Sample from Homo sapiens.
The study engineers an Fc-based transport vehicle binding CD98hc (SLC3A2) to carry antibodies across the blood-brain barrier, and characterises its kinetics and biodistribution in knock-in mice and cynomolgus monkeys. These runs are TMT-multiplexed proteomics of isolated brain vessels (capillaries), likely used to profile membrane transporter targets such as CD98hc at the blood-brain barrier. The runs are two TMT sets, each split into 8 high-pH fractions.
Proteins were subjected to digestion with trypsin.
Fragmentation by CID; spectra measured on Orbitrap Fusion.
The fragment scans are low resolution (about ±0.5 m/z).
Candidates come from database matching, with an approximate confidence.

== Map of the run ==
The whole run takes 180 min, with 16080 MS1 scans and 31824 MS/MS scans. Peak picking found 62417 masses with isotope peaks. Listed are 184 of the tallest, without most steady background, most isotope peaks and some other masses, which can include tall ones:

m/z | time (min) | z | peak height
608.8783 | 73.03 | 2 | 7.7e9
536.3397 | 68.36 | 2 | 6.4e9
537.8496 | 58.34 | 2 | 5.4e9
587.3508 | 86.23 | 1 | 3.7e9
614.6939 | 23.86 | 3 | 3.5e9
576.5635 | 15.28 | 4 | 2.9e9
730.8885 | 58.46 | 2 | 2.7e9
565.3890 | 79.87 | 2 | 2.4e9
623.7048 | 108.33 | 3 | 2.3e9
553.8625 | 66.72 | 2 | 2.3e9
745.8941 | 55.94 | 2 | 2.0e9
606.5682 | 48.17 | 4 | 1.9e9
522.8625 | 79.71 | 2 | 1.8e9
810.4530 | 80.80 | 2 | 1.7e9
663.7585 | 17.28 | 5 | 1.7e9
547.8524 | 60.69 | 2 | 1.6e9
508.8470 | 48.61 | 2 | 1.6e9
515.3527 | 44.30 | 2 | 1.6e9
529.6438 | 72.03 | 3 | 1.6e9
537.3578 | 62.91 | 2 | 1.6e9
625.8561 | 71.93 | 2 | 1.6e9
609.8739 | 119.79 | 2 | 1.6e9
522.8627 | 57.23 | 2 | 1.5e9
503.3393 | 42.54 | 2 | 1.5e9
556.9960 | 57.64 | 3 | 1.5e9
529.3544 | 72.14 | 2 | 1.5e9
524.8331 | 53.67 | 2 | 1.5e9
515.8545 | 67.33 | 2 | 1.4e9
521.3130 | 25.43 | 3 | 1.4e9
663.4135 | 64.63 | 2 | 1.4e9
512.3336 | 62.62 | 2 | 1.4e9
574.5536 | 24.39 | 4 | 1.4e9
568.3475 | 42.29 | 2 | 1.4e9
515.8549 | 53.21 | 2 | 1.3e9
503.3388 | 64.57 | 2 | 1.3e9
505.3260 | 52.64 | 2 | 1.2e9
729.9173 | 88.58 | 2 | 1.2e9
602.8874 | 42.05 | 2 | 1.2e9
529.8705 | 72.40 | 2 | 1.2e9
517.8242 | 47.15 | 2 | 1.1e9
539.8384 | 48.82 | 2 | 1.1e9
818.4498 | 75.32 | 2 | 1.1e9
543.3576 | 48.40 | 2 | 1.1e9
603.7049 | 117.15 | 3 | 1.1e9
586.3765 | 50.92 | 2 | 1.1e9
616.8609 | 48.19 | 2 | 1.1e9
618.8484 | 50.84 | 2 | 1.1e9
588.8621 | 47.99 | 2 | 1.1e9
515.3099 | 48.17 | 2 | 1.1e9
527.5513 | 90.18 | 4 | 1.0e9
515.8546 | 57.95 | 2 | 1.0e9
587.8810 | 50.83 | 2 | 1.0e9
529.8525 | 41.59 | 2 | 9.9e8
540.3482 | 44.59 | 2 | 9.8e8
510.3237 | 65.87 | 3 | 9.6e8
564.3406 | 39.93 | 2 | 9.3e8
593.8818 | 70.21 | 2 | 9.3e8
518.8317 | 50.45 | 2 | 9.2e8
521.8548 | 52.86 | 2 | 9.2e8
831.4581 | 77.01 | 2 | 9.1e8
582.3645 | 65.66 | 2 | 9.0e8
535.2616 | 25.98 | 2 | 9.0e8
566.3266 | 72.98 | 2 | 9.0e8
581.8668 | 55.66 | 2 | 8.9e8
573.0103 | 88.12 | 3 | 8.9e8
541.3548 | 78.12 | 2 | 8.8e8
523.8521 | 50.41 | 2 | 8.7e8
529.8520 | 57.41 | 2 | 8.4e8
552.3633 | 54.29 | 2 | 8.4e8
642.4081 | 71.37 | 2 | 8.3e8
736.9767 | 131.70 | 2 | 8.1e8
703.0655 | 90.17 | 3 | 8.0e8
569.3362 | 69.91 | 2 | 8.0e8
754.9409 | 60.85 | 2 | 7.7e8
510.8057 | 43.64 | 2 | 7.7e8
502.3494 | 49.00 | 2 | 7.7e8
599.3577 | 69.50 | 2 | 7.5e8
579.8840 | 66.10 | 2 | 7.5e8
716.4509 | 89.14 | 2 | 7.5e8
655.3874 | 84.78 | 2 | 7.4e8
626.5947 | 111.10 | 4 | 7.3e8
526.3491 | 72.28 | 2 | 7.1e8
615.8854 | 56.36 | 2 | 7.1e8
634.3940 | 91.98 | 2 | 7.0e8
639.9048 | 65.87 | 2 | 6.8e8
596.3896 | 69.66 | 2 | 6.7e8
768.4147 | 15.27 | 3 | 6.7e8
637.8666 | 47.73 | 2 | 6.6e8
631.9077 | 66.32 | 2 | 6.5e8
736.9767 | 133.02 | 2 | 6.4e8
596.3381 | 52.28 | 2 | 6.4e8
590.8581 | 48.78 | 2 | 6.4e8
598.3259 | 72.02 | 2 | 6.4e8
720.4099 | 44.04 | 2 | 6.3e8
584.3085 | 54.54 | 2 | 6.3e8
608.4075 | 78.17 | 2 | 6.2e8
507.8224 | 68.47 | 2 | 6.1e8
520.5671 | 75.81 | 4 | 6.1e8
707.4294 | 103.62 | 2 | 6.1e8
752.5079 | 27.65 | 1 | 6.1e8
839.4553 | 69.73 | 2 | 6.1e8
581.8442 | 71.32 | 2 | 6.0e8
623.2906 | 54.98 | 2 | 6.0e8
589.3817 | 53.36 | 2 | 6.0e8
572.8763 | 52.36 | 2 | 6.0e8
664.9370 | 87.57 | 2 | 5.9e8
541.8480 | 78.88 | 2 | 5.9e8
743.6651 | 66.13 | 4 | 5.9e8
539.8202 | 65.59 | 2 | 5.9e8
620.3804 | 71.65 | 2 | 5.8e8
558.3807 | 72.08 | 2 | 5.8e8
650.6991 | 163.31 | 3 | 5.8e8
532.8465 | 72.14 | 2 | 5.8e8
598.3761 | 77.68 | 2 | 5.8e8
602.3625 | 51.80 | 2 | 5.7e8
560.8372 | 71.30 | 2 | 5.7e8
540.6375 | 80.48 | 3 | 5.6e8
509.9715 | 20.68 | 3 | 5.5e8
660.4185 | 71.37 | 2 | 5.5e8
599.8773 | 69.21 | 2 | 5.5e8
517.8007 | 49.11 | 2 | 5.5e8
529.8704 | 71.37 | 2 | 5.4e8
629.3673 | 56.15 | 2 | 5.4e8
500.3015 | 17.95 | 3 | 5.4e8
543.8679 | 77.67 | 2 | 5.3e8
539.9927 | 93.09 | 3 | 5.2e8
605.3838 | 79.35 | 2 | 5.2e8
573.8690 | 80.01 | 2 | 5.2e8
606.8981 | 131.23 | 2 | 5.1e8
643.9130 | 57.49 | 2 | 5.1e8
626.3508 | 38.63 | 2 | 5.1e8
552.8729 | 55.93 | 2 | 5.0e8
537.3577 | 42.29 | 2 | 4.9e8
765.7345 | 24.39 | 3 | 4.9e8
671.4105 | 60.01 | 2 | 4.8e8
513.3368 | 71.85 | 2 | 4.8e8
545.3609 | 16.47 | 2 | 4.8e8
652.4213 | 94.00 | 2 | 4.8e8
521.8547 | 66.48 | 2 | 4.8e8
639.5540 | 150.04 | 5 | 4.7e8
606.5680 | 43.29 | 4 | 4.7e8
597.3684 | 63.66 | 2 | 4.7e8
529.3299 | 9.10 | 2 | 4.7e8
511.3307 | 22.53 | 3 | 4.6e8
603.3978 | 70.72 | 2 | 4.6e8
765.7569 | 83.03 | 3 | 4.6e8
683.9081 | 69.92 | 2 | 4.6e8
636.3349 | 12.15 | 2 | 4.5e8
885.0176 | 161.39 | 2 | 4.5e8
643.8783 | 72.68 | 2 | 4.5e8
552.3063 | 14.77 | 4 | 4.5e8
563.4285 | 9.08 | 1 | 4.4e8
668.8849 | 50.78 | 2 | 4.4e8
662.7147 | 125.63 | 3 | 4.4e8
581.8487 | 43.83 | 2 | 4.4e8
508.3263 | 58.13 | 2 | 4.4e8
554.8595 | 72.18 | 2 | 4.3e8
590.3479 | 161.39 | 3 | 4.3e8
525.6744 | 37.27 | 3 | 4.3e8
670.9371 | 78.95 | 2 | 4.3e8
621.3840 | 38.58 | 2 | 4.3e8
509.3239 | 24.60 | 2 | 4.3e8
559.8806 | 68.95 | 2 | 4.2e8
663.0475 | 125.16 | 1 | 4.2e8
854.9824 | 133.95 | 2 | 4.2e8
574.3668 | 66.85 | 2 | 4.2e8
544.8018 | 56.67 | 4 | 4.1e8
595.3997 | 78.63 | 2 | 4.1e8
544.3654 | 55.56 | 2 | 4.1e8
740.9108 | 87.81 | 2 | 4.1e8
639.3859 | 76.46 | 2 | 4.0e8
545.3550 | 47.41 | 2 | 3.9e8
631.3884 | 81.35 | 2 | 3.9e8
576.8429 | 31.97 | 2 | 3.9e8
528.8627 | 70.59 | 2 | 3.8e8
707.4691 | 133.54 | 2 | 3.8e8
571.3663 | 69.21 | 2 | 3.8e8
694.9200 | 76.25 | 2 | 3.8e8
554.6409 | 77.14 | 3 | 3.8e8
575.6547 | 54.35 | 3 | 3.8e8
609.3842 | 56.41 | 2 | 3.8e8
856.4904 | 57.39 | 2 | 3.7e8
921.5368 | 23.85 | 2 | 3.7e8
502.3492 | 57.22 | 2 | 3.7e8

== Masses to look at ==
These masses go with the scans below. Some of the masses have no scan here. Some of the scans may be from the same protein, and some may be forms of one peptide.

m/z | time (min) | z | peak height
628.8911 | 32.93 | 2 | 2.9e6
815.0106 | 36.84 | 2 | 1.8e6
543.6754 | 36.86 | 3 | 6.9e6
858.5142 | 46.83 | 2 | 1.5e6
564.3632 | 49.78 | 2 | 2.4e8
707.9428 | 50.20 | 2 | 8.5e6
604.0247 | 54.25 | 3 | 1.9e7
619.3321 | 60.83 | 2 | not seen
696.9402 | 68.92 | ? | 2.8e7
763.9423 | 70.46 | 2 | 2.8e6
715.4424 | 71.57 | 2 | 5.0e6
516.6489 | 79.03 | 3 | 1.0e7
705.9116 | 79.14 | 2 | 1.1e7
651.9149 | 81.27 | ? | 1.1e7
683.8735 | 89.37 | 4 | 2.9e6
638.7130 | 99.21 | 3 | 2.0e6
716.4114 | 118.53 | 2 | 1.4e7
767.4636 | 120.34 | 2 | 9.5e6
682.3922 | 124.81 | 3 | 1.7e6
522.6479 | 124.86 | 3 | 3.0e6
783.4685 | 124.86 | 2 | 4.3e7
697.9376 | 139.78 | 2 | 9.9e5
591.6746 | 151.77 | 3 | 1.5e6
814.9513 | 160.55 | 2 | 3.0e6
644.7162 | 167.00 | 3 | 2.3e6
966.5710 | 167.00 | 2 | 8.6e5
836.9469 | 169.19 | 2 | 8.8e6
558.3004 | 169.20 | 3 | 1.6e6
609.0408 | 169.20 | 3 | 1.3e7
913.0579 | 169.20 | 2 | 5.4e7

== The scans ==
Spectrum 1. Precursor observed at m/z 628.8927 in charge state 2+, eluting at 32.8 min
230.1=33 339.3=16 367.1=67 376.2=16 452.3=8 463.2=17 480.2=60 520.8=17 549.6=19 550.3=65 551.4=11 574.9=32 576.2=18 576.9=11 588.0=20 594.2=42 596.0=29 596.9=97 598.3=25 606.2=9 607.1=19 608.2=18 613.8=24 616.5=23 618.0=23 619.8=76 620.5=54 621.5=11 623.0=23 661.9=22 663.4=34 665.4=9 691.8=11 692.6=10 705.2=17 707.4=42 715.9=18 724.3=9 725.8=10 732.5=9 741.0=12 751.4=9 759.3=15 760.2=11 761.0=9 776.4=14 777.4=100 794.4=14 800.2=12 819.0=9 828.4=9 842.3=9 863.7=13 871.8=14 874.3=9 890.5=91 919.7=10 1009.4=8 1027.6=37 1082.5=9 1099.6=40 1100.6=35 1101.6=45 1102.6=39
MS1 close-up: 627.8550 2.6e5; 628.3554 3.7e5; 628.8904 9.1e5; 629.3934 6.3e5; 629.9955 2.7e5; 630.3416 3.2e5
Best hit: (tmt)-HLNLSSK(tmt)
Estimated confidence: confident, 99%
Protein: Rho GTPase-activating protein 26 (ARHGAP26, Q9UNA1)
Ions assigned:
  339.3 a1
  367.1 b1
  376.2 y1
  452.3 a2
  463.2 y2
  480.2 b2
  550.3 y3
  551.4 y3+i
  576.2 b3-18
  594.2 b3
  619.8 parent-18(2+)
  663.4 y4
  707.4 b4
  776.4 b5-18
  777.4 y5
  794.4 b5
  890.5 y6

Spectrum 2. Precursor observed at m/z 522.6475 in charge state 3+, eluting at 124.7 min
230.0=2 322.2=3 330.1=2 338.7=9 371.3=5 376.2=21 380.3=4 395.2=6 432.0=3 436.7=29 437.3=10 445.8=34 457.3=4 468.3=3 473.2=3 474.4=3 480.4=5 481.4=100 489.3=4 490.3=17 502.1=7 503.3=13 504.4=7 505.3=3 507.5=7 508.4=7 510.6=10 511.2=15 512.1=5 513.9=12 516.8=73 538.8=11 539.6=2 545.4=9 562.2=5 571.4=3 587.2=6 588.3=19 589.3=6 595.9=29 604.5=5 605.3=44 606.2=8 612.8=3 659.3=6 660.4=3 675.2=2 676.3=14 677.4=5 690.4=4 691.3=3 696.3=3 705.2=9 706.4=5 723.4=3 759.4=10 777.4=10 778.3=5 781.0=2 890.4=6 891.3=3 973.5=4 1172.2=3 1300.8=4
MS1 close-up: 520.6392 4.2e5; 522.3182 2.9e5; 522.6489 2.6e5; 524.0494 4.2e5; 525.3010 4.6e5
Best hit: (tmt)-VLFTSLADNK(tmt)
Estimated confidence: confident, 99%
Protein: Nesprin-1 (SYNE1, Q8NF91)
Ions assigned:
  338.7 y4(2+)
  376.2 y1
  380.3 b5-18(2+)
  395.2 y5(2+)
  436.7 b6-18(2+)
  445.8 b6(2+)
  481.4 b7(2+)
  489.3 y7(2+)
  490.3 y2
  516.8 parent-18(3+)
  538.8 b8(2+)
  571.4 b3-18
  588.3 y3-17
  595.9 b9(2+)
  605.3 y3
  606.2 y3+i
  659.3 y4-17
  660.4 y4-17+i
  676.3 y4
  677.4 y4+i
  690.4 b4
  759.4 b5-18
  777.4 b5
  778.3 b5+i
  890.4 b6
  891.3 b6+i

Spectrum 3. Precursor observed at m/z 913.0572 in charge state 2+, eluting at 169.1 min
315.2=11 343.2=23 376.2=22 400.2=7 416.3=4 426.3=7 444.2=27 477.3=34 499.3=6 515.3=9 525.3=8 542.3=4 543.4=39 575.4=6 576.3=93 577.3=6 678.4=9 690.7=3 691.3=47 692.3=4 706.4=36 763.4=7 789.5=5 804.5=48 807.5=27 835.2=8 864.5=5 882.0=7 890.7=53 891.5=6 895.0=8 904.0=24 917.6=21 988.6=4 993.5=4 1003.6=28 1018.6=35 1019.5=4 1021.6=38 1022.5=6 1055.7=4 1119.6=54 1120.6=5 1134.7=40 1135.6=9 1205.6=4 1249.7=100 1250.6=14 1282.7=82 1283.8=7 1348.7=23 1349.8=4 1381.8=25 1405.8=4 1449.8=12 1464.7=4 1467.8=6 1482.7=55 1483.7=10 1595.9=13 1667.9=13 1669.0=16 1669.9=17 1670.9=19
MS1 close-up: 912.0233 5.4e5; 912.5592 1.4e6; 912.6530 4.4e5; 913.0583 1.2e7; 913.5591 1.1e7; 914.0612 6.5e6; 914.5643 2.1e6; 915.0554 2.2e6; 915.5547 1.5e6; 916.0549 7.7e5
Best hit: (tmt)-LTVYTTLIDVTK(tmt)
Estimated confidence: confident, 99%
Protein: Acid ceramidase (ASAH1, Q13510)
Ions assigned:
  315.2 a1
  343.2 b1
  376.2 y1
  416.3 a2
  426.3 b2-18
  444.2 b2
  477.3 y2
  515.3 a3
  525.3 b3-18
  543.4 b3
  576.3 y3
  577.3 y3+i
  678.4 a4
  691.3 y4
  692.3 y4+i
  706.4 b4
  789.5 b5-18
  804.5 y5
  807.5 b5
  904.0 parent-18(2+)
  917.6 y6
  993.5 a7
  1003.6 b7-18
  1018.6 y7
  1019.5 y7+i
  1021.6 b7
  1022.5 b7+i
  1119.6 y8
  1120.6 y8+i
  1134.7 b8
  1135.6 b8+i
  1249.7 b9
  1250.6 b9+i
  1282.7 y9
  1283.8 y9+i
  1348.7 b10
  1349.8 b10+i
  1381.8 y10
  1449.8 b11
  1464.7 y11-18
  1482.7 y11
  1483.7 y11+i

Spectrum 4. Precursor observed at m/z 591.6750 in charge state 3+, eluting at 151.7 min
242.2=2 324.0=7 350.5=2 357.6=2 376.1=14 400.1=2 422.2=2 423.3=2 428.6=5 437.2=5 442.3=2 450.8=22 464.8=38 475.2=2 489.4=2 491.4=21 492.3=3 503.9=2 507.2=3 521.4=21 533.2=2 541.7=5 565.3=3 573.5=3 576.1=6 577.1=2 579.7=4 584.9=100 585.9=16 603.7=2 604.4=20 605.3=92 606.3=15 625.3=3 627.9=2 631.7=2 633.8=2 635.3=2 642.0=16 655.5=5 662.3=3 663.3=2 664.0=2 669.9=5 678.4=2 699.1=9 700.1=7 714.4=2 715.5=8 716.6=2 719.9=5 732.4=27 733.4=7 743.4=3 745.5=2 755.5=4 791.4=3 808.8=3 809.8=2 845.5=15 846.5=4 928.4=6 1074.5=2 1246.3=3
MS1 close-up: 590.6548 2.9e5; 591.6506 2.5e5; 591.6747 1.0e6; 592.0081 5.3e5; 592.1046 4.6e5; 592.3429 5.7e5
Best hit: (tmt)-LFDWHIQLDK(tmt)
Estimated confidence: confident, 99%
Protein: Nesprin-1 (SYNE1, Q8NF91)
Ions assigned:
  376.1 y1
  464.8 b5(2+)
  491.4 y2
  492.3 y2+i
  521.4 b6(2+)
  584.9 y7(2+)
  604.4 y3
  605.3 b3
  606.3 b3+i
  642.0 b8(2+)
  699.1 b9(2+)
  714.4 y4-18
  732.4 y4
  733.4 y4+i
  791.4 b4
  845.5 y5
  846.5 y5+i
  928.4 b5

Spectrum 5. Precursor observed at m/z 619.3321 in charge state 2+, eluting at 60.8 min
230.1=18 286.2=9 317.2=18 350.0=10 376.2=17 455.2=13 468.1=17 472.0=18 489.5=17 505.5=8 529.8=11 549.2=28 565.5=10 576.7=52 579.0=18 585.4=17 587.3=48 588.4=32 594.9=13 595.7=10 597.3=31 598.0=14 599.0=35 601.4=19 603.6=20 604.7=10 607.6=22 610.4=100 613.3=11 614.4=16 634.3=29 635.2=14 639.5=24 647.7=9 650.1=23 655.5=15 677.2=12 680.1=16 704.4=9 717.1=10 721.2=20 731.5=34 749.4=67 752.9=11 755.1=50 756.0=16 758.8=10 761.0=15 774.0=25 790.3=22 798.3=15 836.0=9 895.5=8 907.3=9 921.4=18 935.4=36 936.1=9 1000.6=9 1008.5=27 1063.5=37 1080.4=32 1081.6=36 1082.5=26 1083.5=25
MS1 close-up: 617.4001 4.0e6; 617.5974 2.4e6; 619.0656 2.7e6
Best hit: (tmt)-SMTTVWQR
Estimated confidence: confident, 99%
Protein: Nesprin-1 (SYNE1, Q8NF91)
Ions assigned:
  317.2 b1
  549.2 b3
  610.4 parent-18(2+)
  749.4 b5
  790.3 y6
  921.4 y7
  935.4 b6
  1063.5 b7

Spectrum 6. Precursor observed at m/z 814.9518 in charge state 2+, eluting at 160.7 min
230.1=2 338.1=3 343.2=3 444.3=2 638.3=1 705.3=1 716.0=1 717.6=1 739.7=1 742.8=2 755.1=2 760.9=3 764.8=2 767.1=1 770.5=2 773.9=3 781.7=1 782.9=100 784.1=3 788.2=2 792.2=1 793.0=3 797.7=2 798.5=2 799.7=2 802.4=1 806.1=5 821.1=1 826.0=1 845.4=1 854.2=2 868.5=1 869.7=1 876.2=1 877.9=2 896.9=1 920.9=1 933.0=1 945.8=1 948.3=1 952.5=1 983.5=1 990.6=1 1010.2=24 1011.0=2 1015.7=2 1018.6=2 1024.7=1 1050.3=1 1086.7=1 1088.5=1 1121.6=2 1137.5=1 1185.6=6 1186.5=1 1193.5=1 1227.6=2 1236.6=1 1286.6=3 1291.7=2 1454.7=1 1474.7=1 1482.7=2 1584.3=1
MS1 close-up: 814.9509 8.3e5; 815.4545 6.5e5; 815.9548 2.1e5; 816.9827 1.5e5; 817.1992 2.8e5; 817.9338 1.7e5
Best hit: (tmt)-LTPITIFM(ox)EYR
Estimated confidence: probable, 90%
Protein: Integrin alpha-V (ITGAV, P06756)
Ions assigned:
  338.1 y2
  343.2 b1
  444.3 b2
  806.1 parent-18(2+)
  1015.7 b7
  1185.6 y9
  1186.5 y9+i
  1286.6 y10

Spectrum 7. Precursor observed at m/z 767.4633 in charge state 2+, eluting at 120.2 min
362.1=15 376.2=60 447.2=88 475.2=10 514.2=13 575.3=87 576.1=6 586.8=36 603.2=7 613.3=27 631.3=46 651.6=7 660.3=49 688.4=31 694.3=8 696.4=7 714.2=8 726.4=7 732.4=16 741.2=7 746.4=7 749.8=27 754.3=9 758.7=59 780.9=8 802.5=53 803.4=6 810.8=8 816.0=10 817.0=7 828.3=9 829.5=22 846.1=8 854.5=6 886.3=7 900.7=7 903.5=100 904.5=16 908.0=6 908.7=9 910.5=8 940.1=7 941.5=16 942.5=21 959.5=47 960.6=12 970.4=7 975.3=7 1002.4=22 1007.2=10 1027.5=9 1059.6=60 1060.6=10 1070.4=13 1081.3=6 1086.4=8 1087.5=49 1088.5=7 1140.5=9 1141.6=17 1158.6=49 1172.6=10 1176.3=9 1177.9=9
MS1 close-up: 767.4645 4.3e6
Best hit: TLFLGVTNLQAK(tmt)
Estimated confidence: confident, 99%
Protein: Collagen alpha-1(XIV) chain (COL14A1, Q05707)
Ions assigned:
  362.1 b3
  376.2 y1
  447.2 y2
  475.2 b4
  514.2 b5-18
  575.3 y3
  576.1 y3+i
  586.8 y9(2+)
  603.2 a6
  613.3 b6-18
  631.3 b6
  660.3 y10(2+)
  688.4 y4
  732.4 b7
  758.7 parent-18(2+)
  802.5 y5
  803.4 y5+i
  828.3 b8-18
  903.5 y6
  904.5 y6+i
  941.5 b9-18
  942.5 b9-17
  959.5 b9
  960.6 b9+i
  1002.4 y7
  1059.6 y8
  1060.6 y8+i
  1070.4 b10-17
  1087.5 b10
  1088.5 b10+i
  1140.5 b11-18
  1141.6 b11-17
  1158.6 b11
  1172.6 y9

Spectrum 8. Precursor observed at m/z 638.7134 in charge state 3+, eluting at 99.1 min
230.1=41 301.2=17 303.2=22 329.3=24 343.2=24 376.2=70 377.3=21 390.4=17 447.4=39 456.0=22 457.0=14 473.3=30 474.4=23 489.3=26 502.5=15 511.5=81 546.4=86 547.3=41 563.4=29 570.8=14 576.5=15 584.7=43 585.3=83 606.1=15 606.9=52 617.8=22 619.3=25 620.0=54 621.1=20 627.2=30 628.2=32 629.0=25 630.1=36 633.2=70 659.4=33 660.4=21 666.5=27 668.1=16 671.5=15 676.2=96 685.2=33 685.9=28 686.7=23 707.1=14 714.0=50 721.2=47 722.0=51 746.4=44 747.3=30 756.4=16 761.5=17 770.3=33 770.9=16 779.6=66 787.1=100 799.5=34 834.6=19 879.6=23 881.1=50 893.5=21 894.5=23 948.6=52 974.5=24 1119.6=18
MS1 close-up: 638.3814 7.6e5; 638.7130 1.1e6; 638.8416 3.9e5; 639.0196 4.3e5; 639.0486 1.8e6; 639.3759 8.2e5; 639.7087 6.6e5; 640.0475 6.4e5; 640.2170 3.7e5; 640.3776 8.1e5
Best hit: (tmt)-IVAEHNQFSLGIK(tmt)
Estimated confidence: confident, 99%
Protein: Nesprin-1 (SYNE1, Q8NF91)
Ions assigned:
  343.2 b1
  376.2 y1
  377.3 y1+i
  390.4 b5(2+)
  447.4 y6(2+) or b6(2+)
  489.3 y2
  511.5 y7(2+) or b7(2+)
  546.4 y3
  547.3 y3+i
  585.3 b8(2+)
  619.3 b9-18(2+)
  628.2 b9(2+)
  659.4 y4
  685.2 b10(2+)
  746.4 y5
  770.3 b12(2+)
  893.5 b6 or y6

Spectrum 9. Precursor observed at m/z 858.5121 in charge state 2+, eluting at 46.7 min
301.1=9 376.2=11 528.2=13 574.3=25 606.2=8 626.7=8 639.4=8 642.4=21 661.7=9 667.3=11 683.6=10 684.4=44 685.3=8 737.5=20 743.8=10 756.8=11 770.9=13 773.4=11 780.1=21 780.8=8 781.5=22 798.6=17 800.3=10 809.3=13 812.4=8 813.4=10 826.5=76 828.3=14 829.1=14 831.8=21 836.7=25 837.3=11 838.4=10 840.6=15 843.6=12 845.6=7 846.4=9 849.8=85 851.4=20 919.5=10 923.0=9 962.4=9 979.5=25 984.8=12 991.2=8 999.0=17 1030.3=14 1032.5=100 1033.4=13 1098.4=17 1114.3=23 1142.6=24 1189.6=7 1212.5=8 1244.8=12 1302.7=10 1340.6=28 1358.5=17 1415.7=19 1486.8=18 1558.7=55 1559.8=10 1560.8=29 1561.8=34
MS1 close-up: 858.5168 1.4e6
Best hit: (tmt)-ALNRPPTYPTK(tmt)
Estimated confidence: confident, 99%
Protein: Eukaryotic translation initiation factor 5 (EIF5, P55010)
Ions assigned:
  301.1 b1
  376.2 y1
  528.2 b3
  574.3 y3
  667.3 b4-17
  684.4 b4
  685.3 b4+i
  737.5 y4
  781.5 b5
  838.4 y5
  849.8 parent-18(2+)
  979.5 b7
  1032.5 y7
  1033.4 y7+i
  1142.6 b8
  1302.7 y9
  1340.6 b10
  1415.7 y10

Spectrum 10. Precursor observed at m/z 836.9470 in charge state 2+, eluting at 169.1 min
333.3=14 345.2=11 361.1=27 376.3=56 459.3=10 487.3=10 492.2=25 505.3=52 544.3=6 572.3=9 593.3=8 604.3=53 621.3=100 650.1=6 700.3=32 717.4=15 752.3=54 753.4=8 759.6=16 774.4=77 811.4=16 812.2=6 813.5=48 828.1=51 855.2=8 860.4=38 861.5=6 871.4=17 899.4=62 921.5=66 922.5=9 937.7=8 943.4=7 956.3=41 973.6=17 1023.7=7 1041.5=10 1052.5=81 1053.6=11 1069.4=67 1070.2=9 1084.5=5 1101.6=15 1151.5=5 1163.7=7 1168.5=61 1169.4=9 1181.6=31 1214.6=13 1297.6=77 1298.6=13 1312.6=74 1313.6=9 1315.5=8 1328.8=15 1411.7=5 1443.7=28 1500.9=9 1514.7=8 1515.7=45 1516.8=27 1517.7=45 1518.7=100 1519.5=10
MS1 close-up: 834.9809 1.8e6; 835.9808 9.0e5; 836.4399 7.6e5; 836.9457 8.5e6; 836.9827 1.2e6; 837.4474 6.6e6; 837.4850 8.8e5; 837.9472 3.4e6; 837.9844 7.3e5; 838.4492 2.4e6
Best hit: (tmt)-MMEMFGLVEK(tmt)
Estimated confidence: confident, 99%
Protein: Collagen alpha-1(XIV) chain (COL14A1, Q05707)
Ions assigned:
  333.3 a1
  361.1 b1
  376.3 y1
  487.3 y2-18
  492.2 b2
  505.3 y2
  593.3 a3
  604.3 y3
  621.3 b3
  717.4 y4
  752.3 b4
  753.4 b4+i
  774.4 y5
  828.1 parent-18(2+)
  899.4 b5
  921.5 y6
  922.5 y6+i
  956.3 b6
  1052.5 y7
  1053.6 y7+i
  1069.4 b7
  1070.2 b7+i
  1151.5 b8-17
  1163.7 y8-18
  1168.5 b8
  1169.4 b8+i
  1181.6 y8
  1297.6 b9
  1298.6 b9+i
  1312.6 y9
  1313.6 y9+i

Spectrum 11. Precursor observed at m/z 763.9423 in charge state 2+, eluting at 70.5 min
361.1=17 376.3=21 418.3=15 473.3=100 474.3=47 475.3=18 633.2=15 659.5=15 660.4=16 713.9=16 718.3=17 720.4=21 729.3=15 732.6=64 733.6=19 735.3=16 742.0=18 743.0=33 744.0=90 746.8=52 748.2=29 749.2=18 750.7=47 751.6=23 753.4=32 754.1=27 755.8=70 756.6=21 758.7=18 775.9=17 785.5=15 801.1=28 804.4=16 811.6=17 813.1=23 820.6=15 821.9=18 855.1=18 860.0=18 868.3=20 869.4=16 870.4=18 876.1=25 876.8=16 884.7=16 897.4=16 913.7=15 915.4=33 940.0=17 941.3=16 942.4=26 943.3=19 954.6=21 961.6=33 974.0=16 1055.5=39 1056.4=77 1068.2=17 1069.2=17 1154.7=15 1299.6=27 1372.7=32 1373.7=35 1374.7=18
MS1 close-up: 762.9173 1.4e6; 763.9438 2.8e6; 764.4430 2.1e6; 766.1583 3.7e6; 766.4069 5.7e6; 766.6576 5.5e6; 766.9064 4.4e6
Best hit: (tmt)-MGPGSGPGALPK(tmt)
Estimated confidence: probable, 90%
Protein: Protein bassoon (BSN, Q9UPA5)
Ions assigned:
  361.1 b1
  376.3 y1
  418.3 b2
  473.3 y2
  659.5 b5
  755.8 parent-17(2+)
  811.6 y6
  868.3 y7
  870.4 b8
  941.3 b9

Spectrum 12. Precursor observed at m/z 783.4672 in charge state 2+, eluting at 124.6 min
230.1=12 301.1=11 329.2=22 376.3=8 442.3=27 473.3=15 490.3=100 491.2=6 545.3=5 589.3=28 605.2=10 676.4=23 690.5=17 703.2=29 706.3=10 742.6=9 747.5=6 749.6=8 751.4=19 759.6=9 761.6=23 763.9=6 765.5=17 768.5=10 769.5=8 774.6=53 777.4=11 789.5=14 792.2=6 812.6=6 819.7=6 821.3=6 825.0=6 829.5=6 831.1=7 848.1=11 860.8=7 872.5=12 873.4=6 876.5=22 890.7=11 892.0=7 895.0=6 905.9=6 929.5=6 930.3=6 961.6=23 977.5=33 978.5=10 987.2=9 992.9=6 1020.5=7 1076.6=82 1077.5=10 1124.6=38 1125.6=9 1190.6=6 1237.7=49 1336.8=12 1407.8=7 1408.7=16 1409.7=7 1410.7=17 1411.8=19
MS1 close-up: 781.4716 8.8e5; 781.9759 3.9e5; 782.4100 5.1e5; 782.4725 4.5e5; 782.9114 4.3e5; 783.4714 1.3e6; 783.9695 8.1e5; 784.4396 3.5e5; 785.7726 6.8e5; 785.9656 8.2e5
The same neutral mass as scan 2, in a different charge state and at about the same time. Shared peaks include that scan's b4, b5, b6, y1, y2, y3 and y4.
Best hit: (tmt)-VLFTSLADNK(tmt)
Estimated confidence: confident, 99%
Protein: Nesprin-1 (SYNE1, Q8NF91)
Ions assigned:
  301.1 a1
  329.2 b1
  376.3 y1
  442.3 b2
  473.3 y2-17
  490.3 y2
  491.2 y2+i
  589.3 b3
  605.2 y3
  676.4 y4
  690.5 b4
  774.6 parent-18(2+)
  777.4 b5
  789.5 y5
  872.5 b6-18
  873.4 b6-18+i
  876.5 y6
  890.7 b6
  961.6 b7
  977.5 y7
  978.5 y7+i
  1076.6 b8
  1077.5 b8+i
  1124.6 y8
  1125.6 y8+i
  1190.6 b9
  1237.7 y9

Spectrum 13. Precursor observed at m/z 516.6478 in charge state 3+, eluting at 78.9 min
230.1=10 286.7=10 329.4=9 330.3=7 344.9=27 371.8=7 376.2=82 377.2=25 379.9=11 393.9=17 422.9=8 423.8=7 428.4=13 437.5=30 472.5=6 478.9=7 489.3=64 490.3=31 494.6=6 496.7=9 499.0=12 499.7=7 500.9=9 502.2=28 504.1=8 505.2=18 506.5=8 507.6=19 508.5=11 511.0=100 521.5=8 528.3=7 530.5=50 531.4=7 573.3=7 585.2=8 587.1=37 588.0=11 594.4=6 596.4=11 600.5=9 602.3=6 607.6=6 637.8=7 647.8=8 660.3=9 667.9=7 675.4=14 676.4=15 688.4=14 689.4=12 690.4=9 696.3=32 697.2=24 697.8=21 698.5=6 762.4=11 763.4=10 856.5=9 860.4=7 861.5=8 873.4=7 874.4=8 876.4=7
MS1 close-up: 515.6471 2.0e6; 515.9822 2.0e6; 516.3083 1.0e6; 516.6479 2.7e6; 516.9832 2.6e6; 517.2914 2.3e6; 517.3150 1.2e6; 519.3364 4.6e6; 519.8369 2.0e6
Best hit: (tmt)-RGETLSWLK(tmt)
Estimated confidence: confident, 98%
Protein: Nesprin-1 (SYNE1, Q8NF91)
Ions assigned:
  286.7 b3(2+)
  376.2 y1
  377.2 y1+i
  393.9 b5(2+)
  428.4 b6-18(2+)
  437.5 b6(2+)
  489.3 y2
  511.0 parent-18(3+)
  521.5 b7-18(2+)
  530.5 b7(2+)
  587.1 b8(2+)
  675.4 y3
  762.4 y4
  873.4 b6

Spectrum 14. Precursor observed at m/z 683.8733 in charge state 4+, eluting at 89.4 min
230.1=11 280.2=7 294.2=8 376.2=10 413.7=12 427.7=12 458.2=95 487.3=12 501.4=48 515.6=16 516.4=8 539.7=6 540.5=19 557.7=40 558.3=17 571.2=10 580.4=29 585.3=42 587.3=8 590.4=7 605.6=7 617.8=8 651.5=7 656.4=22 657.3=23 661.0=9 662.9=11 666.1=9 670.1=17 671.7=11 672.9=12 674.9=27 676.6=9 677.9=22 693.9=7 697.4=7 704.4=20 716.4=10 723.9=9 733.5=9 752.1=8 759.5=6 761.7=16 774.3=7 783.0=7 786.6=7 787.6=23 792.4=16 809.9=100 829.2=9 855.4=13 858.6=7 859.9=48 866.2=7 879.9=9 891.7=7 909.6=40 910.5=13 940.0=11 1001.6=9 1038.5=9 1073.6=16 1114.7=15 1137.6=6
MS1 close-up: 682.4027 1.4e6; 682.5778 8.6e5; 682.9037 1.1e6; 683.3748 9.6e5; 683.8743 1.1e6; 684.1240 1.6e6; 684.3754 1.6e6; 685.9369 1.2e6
Best hit: (tmt)-K(tmt)PGIFIPSC(cam)DEDGYYRK(tmt)
Estimated confidence: confident, 99%
Protein: Testican-2 (SPOCK2, Q92563)
Ions assigned:
  294.2 b1(2+)
  376.2 y1
  427.7 b4(2+)
  458.2 y5(2+)
  501.4 b5(2+)
  540.5 y11(3+)
  557.7 b6(2+)
  580.4 y7(2+)
  587.3 b1
  656.4 a2
  716.4 y16(3+)
  761.7 y10(2+)
  786.6 b16(3+)
  787.6 b10(2+)
  809.9 y11(2+)
  858.6 y4
  909.6 b12(2+)
  940.0 y13(2+)
  1001.6 b5
  1073.6 y16(2+)
  1114.7 b6

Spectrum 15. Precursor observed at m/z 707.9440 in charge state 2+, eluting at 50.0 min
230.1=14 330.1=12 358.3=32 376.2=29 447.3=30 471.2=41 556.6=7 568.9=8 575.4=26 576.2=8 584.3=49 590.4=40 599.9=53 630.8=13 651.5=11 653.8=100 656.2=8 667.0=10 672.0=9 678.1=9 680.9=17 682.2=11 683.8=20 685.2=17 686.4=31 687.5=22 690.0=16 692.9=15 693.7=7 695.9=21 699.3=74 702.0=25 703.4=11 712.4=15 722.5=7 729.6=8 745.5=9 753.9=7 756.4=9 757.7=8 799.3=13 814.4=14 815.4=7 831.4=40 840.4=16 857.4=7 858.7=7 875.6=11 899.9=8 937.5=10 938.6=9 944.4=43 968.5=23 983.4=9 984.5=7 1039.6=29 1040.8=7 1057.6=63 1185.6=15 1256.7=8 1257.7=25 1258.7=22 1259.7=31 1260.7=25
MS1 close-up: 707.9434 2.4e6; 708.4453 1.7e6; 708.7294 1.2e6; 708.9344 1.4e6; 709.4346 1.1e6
Best hit: (tmt)-QLLQQQAK(tmt)
Estimated confidence: confident, 99%
Protein: Nesprin-1 (SYNE1, Q8NF91)
Ions assigned:
  330.1 a1
  358.3 b1 or y1-18
  376.2 y1
  447.3 y2
  471.2 b2
  575.4 y3
  576.2 y3+i
  584.3 b3
  686.4 y4-17
  699.3 parent-18(2+)
  703.4 y4
  712.4 b4
  814.4 y5-17
  815.4 y5-17+i
  831.4 y5
  840.4 b5
  944.4 y6
  968.5 b6
  1039.6 b7
  1040.8 b7+i
  1057.6 y7

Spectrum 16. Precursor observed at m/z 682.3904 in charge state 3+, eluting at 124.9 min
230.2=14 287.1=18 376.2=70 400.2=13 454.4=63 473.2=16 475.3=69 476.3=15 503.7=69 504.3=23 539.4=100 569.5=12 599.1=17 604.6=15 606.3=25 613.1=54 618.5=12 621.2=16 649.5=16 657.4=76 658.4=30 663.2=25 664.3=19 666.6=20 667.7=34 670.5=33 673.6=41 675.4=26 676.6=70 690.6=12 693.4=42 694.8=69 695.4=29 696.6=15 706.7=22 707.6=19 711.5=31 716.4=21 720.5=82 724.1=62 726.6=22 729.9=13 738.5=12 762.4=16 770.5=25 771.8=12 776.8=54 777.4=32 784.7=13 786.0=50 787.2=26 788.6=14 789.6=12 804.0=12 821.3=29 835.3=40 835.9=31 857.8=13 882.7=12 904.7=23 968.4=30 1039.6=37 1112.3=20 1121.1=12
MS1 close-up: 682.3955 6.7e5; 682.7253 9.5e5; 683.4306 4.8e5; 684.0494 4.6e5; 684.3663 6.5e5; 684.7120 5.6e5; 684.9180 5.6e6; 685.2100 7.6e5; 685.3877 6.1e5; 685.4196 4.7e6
Best hit: (tmt)-QIADIHVAFQSMVK(tmt)
Estimated confidence: confident, 99%
Protein: Nesprin-1 (SYNE1, Q8NF91)
Ions assigned:
  376.2 y1
  454.4 b6(2+)
  475.3 y2
  476.3 y2+i
  503.7 b7(2+)
  539.4 b8(2+)
  606.3 y3
  613.1 b9(2+)
  657.4 b4
  658.4 b4+i
  675.4 y4-18
  676.6 parent-18(3+)
  693.4 y4
  694.8 y10(2+)
  711.5 b11-18(2+)
  720.5 b11(2+)
  770.5 b5
  786.0 b12(2+)
  835.3 b13(2+)
  968.4 y6
  1039.6 y7

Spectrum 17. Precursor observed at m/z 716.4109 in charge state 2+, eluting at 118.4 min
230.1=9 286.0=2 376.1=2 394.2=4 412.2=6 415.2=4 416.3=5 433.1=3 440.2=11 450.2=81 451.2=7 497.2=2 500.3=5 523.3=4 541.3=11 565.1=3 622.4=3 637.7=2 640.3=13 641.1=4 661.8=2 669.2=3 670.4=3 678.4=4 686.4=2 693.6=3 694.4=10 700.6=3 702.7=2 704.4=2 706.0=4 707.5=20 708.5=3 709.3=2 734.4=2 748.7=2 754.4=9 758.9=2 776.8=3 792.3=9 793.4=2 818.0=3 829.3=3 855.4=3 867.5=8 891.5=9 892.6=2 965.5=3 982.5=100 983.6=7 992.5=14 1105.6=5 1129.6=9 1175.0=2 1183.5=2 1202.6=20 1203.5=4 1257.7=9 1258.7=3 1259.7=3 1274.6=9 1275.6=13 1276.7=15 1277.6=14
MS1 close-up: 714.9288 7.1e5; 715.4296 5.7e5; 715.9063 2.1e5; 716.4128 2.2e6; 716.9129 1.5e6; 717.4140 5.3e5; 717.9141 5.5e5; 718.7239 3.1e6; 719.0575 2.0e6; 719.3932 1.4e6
Best hit: (tmt)-PLTVNLDFQR
Estimated confidence: confident, 99%
Protein: Acid ceramidase (ASAH1, Q13510)
Ions assigned:
  412.2 a2
  433.1 y3-17
  440.2 b2
  450.2 y3
  451.2 y3+i
  523.3 b3-18
  541.3 b3
  565.1 y4
  622.4 b4-18
  640.3 b4
  678.4 y5
  707.5 parent-18(2+)
  754.4 b5
  792.3 y6
  793.4 y6+i
  867.5 b6
  891.5 y7
  892.6 y7+i
  965.5 b7-17
  982.5 b7
  983.6 b7+i
  992.5 y8
  1105.6 y9
  1129.6 b8
  1257.7 b9
  1258.7 b9+i

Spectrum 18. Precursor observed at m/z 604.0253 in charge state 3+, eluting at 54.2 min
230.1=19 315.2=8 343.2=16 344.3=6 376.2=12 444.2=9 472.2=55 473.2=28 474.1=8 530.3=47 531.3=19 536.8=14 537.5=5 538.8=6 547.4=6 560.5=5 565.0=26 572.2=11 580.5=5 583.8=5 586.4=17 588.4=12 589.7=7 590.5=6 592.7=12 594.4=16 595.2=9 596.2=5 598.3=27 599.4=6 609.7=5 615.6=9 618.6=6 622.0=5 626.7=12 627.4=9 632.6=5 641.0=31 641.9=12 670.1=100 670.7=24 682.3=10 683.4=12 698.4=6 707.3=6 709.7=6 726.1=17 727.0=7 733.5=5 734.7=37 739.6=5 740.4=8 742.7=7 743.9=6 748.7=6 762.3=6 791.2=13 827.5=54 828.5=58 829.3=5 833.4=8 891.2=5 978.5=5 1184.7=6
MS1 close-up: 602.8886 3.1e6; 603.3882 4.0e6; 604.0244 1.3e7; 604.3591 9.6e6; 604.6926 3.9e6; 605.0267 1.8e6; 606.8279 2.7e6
Best hit: (tmt)-LEPLGPGSSGRPGK(tmt)
Estimated confidence: confident, 98%
Protein: Protein bassoon (BSN, Q9UPA5)
Ions assigned:
  315.2 a1
  343.2 b1
  376.2 y1
  444.2 a2
  472.2 b2
  530.3 y3
  531.3 y3+i
  536.8 y9(2+)
  565.0 y10(2+)
  598.3 parent-18(3+)
  641.0 b11(2+)
  670.1 y12(2+)
  682.3 b4
  734.7 y13(2+)
  739.6 b5

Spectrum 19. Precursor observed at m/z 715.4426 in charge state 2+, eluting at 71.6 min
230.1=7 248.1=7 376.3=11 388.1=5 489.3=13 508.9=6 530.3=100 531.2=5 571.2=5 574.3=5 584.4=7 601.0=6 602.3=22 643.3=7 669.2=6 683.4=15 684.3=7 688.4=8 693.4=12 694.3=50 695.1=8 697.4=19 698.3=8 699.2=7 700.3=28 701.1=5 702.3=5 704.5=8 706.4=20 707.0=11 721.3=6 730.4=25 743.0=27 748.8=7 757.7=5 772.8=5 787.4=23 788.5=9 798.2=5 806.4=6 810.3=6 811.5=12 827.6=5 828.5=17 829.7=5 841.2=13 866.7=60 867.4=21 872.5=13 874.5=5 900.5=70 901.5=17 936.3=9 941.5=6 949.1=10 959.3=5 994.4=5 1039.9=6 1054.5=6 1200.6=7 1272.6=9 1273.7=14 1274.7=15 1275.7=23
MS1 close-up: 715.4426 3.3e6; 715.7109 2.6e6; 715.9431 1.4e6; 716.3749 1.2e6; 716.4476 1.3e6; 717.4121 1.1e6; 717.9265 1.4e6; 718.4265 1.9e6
Best hit: (tmt)-GTTIQGLPGK(tmt)
Estimated confidence: confident, 99%
Protein: BRCA2-interacting transcriptional repressor EMSY (EMSY, Q7Z589)
Ions assigned:
  376.3 y1
  388.1 b2
  489.3 b3
  530.3 y3
  531.2 y3+i
  574.3 a4
  584.4 b4-18
  602.3 b4
  643.3 y4
  683.4 y5-17
  684.3 y5-17+i
  700.3 y5
  701.1 y5+i
  706.4 parent-18(2+)
  730.4 b5
  787.4 b6
  788.5 b6+i
  811.5 y6-17
  828.5 y6
  872.5 a7
  900.5 b7
  901.5 b7+i
  941.5 y7
  1054.5 b9

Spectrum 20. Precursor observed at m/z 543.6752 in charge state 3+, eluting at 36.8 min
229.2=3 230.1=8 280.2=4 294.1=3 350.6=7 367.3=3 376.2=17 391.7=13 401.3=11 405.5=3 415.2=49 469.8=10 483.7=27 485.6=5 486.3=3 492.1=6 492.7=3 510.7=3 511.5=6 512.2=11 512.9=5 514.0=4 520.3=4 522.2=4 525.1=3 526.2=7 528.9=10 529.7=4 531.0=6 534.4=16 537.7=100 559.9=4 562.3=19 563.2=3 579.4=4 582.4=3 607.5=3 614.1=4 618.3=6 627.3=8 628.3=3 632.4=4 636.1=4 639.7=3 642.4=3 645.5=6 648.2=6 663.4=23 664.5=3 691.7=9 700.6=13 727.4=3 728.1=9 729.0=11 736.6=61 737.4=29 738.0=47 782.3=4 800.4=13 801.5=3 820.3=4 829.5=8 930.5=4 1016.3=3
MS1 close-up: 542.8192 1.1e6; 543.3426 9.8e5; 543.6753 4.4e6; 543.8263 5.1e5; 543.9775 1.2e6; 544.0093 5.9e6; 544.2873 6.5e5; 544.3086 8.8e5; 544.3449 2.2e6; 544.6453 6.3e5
Best hit: (tmt)-K(tmt)LEHTWK(tmt)
Estimated confidence: confident, 99%
Protein: Phosphatidylinositol 4-phosphate 5-kinase type-1 gamma (PIP5K1C, O60331)
Ions assigned:
  376.2 y1
  391.7 y4-18(2+)
  415.2 b3(2+)
  483.7 b4(2+)
  534.4 b5(2+)
  537.7 parent-18(3+)
  562.3 y2
  563.2 y2+i
  627.3 b6(2+)
  663.4 y3
  664.5 y3+i
  700.6 b2
  800.4 y4
  829.5 b3

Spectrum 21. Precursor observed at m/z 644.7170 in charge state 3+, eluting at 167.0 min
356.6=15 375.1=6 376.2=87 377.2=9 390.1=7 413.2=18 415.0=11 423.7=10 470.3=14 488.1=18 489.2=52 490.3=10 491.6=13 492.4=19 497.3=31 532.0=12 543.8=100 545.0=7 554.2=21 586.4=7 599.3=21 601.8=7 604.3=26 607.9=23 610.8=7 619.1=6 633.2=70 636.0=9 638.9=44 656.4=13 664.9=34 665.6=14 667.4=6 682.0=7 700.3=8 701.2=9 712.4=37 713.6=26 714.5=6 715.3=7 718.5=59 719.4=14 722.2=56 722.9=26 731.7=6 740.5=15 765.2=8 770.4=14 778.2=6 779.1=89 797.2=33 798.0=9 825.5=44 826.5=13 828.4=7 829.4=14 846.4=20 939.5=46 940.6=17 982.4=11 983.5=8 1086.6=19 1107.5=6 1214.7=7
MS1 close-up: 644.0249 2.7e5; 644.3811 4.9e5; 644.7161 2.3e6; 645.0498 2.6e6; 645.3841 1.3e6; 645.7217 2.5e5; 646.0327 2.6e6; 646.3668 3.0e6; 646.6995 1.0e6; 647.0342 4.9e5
Best hit: (tmt)-LQQILNFQNDLK(tmt)
Estimated confidence: confident, 99%
Protein: Nesprin-1 (SYNE1, Q8NF91)
Ions assigned:
  376.2 y1
  377.2 y1+i
  423.7 y5(2+)
  470.3 b6(2+)
  489.2 y2
  490.3 y2+i
  497.3 y6(2+)
  543.8 b7(2+)
  554.2 y7(2+)
  586.4 y3-18
  599.3 b3
  601.8 y8-18(2+)
  604.3 y3
  607.9 b8(2+)
  610.8 y8(2+)
  638.9 parent-18(3+)
  664.9 b9(2+)
  667.4 y9(2+)
  712.4 b4
  718.5 y4
  719.4 y4+i
  722.2 b10(2+)
  731.7 y10(2+)
  779.1 b11(2+)
  825.5 b5
  826.5 b5+i
  828.4 y5-18
  829.4 y5-17
  846.4 y5
  939.5 b6
  940.6 b6+i
  1086.6 b7
  1107.5 y7
  1214.7 b8

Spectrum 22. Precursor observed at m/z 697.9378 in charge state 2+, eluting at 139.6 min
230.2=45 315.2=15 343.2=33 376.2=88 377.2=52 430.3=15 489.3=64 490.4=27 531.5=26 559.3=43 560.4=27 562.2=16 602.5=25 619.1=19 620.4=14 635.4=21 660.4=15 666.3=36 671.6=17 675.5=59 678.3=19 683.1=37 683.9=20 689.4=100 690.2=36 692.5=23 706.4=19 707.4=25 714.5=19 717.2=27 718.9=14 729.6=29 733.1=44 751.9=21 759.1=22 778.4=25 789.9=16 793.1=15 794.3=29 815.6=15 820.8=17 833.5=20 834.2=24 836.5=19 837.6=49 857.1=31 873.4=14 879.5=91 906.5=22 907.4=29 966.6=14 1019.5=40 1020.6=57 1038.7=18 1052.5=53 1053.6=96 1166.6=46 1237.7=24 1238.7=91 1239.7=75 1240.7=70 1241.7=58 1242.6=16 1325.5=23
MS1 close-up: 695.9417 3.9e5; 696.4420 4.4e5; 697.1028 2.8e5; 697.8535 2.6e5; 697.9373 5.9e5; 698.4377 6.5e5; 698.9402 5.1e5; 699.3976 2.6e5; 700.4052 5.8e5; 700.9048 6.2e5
Best hit: (tmt)-LSEFSLLK(tmt)
Estimated confidence: confident, 99%
Protein: Nesprin-1 (SYNE1, Q8NF91)
Ions assigned:
  315.2 a1
  343.2 b1
  376.2 y1
  430.3 b2
  489.3 y2
  490.4 y2+i
  559.3 b3
  602.5 y3
  706.4 b4
  836.5 y5
  906.5 b6
  1019.5 b7
  1052.5 y7

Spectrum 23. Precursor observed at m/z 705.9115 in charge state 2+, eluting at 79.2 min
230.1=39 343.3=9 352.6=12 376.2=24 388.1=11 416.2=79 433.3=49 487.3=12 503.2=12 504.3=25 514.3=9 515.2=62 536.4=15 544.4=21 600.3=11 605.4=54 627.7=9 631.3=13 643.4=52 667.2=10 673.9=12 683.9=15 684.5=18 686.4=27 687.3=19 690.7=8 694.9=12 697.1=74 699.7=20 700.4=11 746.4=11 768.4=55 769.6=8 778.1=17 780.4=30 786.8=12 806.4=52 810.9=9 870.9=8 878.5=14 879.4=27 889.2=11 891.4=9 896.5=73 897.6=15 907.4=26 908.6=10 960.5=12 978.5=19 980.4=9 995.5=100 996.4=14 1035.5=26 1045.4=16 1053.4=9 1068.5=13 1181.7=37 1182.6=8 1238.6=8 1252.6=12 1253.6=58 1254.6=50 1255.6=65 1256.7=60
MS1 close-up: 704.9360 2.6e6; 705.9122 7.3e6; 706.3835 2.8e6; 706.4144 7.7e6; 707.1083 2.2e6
Best hit: (tmt)-WVQYTAGK(tmt)
Estimated confidence: confident, 99%
Protein: Nesprin-1 (SYNE1, Q8NF91)
Ions assigned:
  376.2 y1
  388.1 a1
  416.2 b1
  433.3 y2
  487.3 a2 or y3-17
  504.3 y3
  515.2 b2
  605.4 y4
  643.4 b3
  697.1 parent-18(2+)
  768.4 y5
  769.6 y5+i
  806.4 b4
  878.5 y6-18
  896.5 y6
  897.6 y6+i
  907.4 b5
  908.6 b5+i
  960.5 b6-18
  978.5 b6
  995.5 y7
  996.4 y7+i
  1035.5 b7

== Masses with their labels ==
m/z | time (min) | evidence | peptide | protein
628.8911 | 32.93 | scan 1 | (tmt)-HLNLSSK(tmt) | ARHGAP26
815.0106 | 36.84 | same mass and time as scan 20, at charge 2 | (tmt)-K(tmt)LEHTWK(tmt) | PIP5K1C
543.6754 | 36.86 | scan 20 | (tmt)-K(tmt)LEHTWK(tmt) | PIP5K1C
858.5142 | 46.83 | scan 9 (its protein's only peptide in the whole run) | (tmt)-ALNRPPTYPTK(tmt) | EIF5 (rests on one peptide)
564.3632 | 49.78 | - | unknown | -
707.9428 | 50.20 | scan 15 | (tmt)-QLLQQQAK(tmt) | SYNE1
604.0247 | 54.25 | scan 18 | (tmt)-LEPLGPGSSGRPGK(tmt) | BSN
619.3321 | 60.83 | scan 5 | (tmt)-SMTTVWQR | SYNE1
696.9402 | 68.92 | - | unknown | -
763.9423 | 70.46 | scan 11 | (tmt)-MGPGSGPGALPK(tmt) | BSN
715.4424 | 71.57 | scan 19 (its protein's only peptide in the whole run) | (tmt)-GTTIQGLPGK(tmt) | EMSY (rests on one peptide)
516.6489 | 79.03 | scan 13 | (tmt)-RGETLSWLK(tmt) | SYNE1
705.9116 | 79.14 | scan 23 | (tmt)-WVQYTAGK(tmt) | SYNE1
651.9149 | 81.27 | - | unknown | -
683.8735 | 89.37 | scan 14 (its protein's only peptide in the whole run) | (tmt)-K(tmt)PGIFIPSC(cam)DEDGYYRK(tmt) | SPOCK2 (rests on one peptide)
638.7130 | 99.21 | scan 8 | (tmt)-IVAEHNQFSLGIK(tmt) | SYNE1
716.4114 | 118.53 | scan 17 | (tmt)-PLTVNLDFQR | ASAH1
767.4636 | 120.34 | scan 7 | TLFLGVTNLQAK(tmt) | COL14A1
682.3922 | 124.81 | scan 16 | (tmt)-QIADIHVAFQSMVK(tmt) | SYNE1
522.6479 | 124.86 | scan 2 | (tmt)-VLFTSLADNK(tmt) | SYNE1
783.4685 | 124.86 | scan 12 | (tmt)-VLFTSLADNK(tmt) | SYNE1
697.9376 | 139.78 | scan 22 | (tmt)-LSEFSLLK(tmt) | SYNE1
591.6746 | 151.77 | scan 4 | (tmt)-LFDWHIQLDK(tmt) | SYNE1
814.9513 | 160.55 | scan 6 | (tmt)-LTPITIFM(ox)EYR | ITGAV
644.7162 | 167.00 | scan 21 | (tmt)-LQQILNFQNDLK(tmt) | SYNE1
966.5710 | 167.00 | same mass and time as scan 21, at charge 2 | (tmt)-LQQILNFQNDLK(tmt) | SYNE1
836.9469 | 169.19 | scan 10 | (tmt)-MMEMFGLVEK(tmt) | COL14A1
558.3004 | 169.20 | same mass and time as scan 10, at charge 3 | (tmt)-MMEMFGLVEK(tmt) | COL14A1
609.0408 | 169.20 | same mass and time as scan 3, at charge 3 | (tmt)-LTVYTTLIDVTK(tmt) | ASAH1
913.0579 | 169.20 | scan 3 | (tmt)-LTVYTTLIDVTK(tmt) | ASAH1

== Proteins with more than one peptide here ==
- Scans 2, 4, 5, 8, 12, 13, 15, 16, 21, 22 and 23: 10 peptides of Nesprin-1 (SYNE1, Q8NF91). These scans cover residues 187-194, 396-405, 900-913, 1177-1185, 1414-1421, 3278-3290, 5124-5131, 5184-5191 and 6483-6504 of its 8797 residues.
- Scans 3 and 17: 2 peptides of Acid ceramidase (ASAH1, Q13510). These scans cover residues 184-193 and 367-378 of its 395 residues.
- Scans 7 and 10: 2 peptides of Collagen alpha-1(XIV) chain (COL14A1, Q05707). These scans cover residues 917-928 and 1232-1241 of its 1796 residues.
- Scans 11 and 18: 2 peptides of Protein bassoon (BSN, Q9UPA5). These scans cover residues 420-431 and 3254-3267 of its 3926 residues.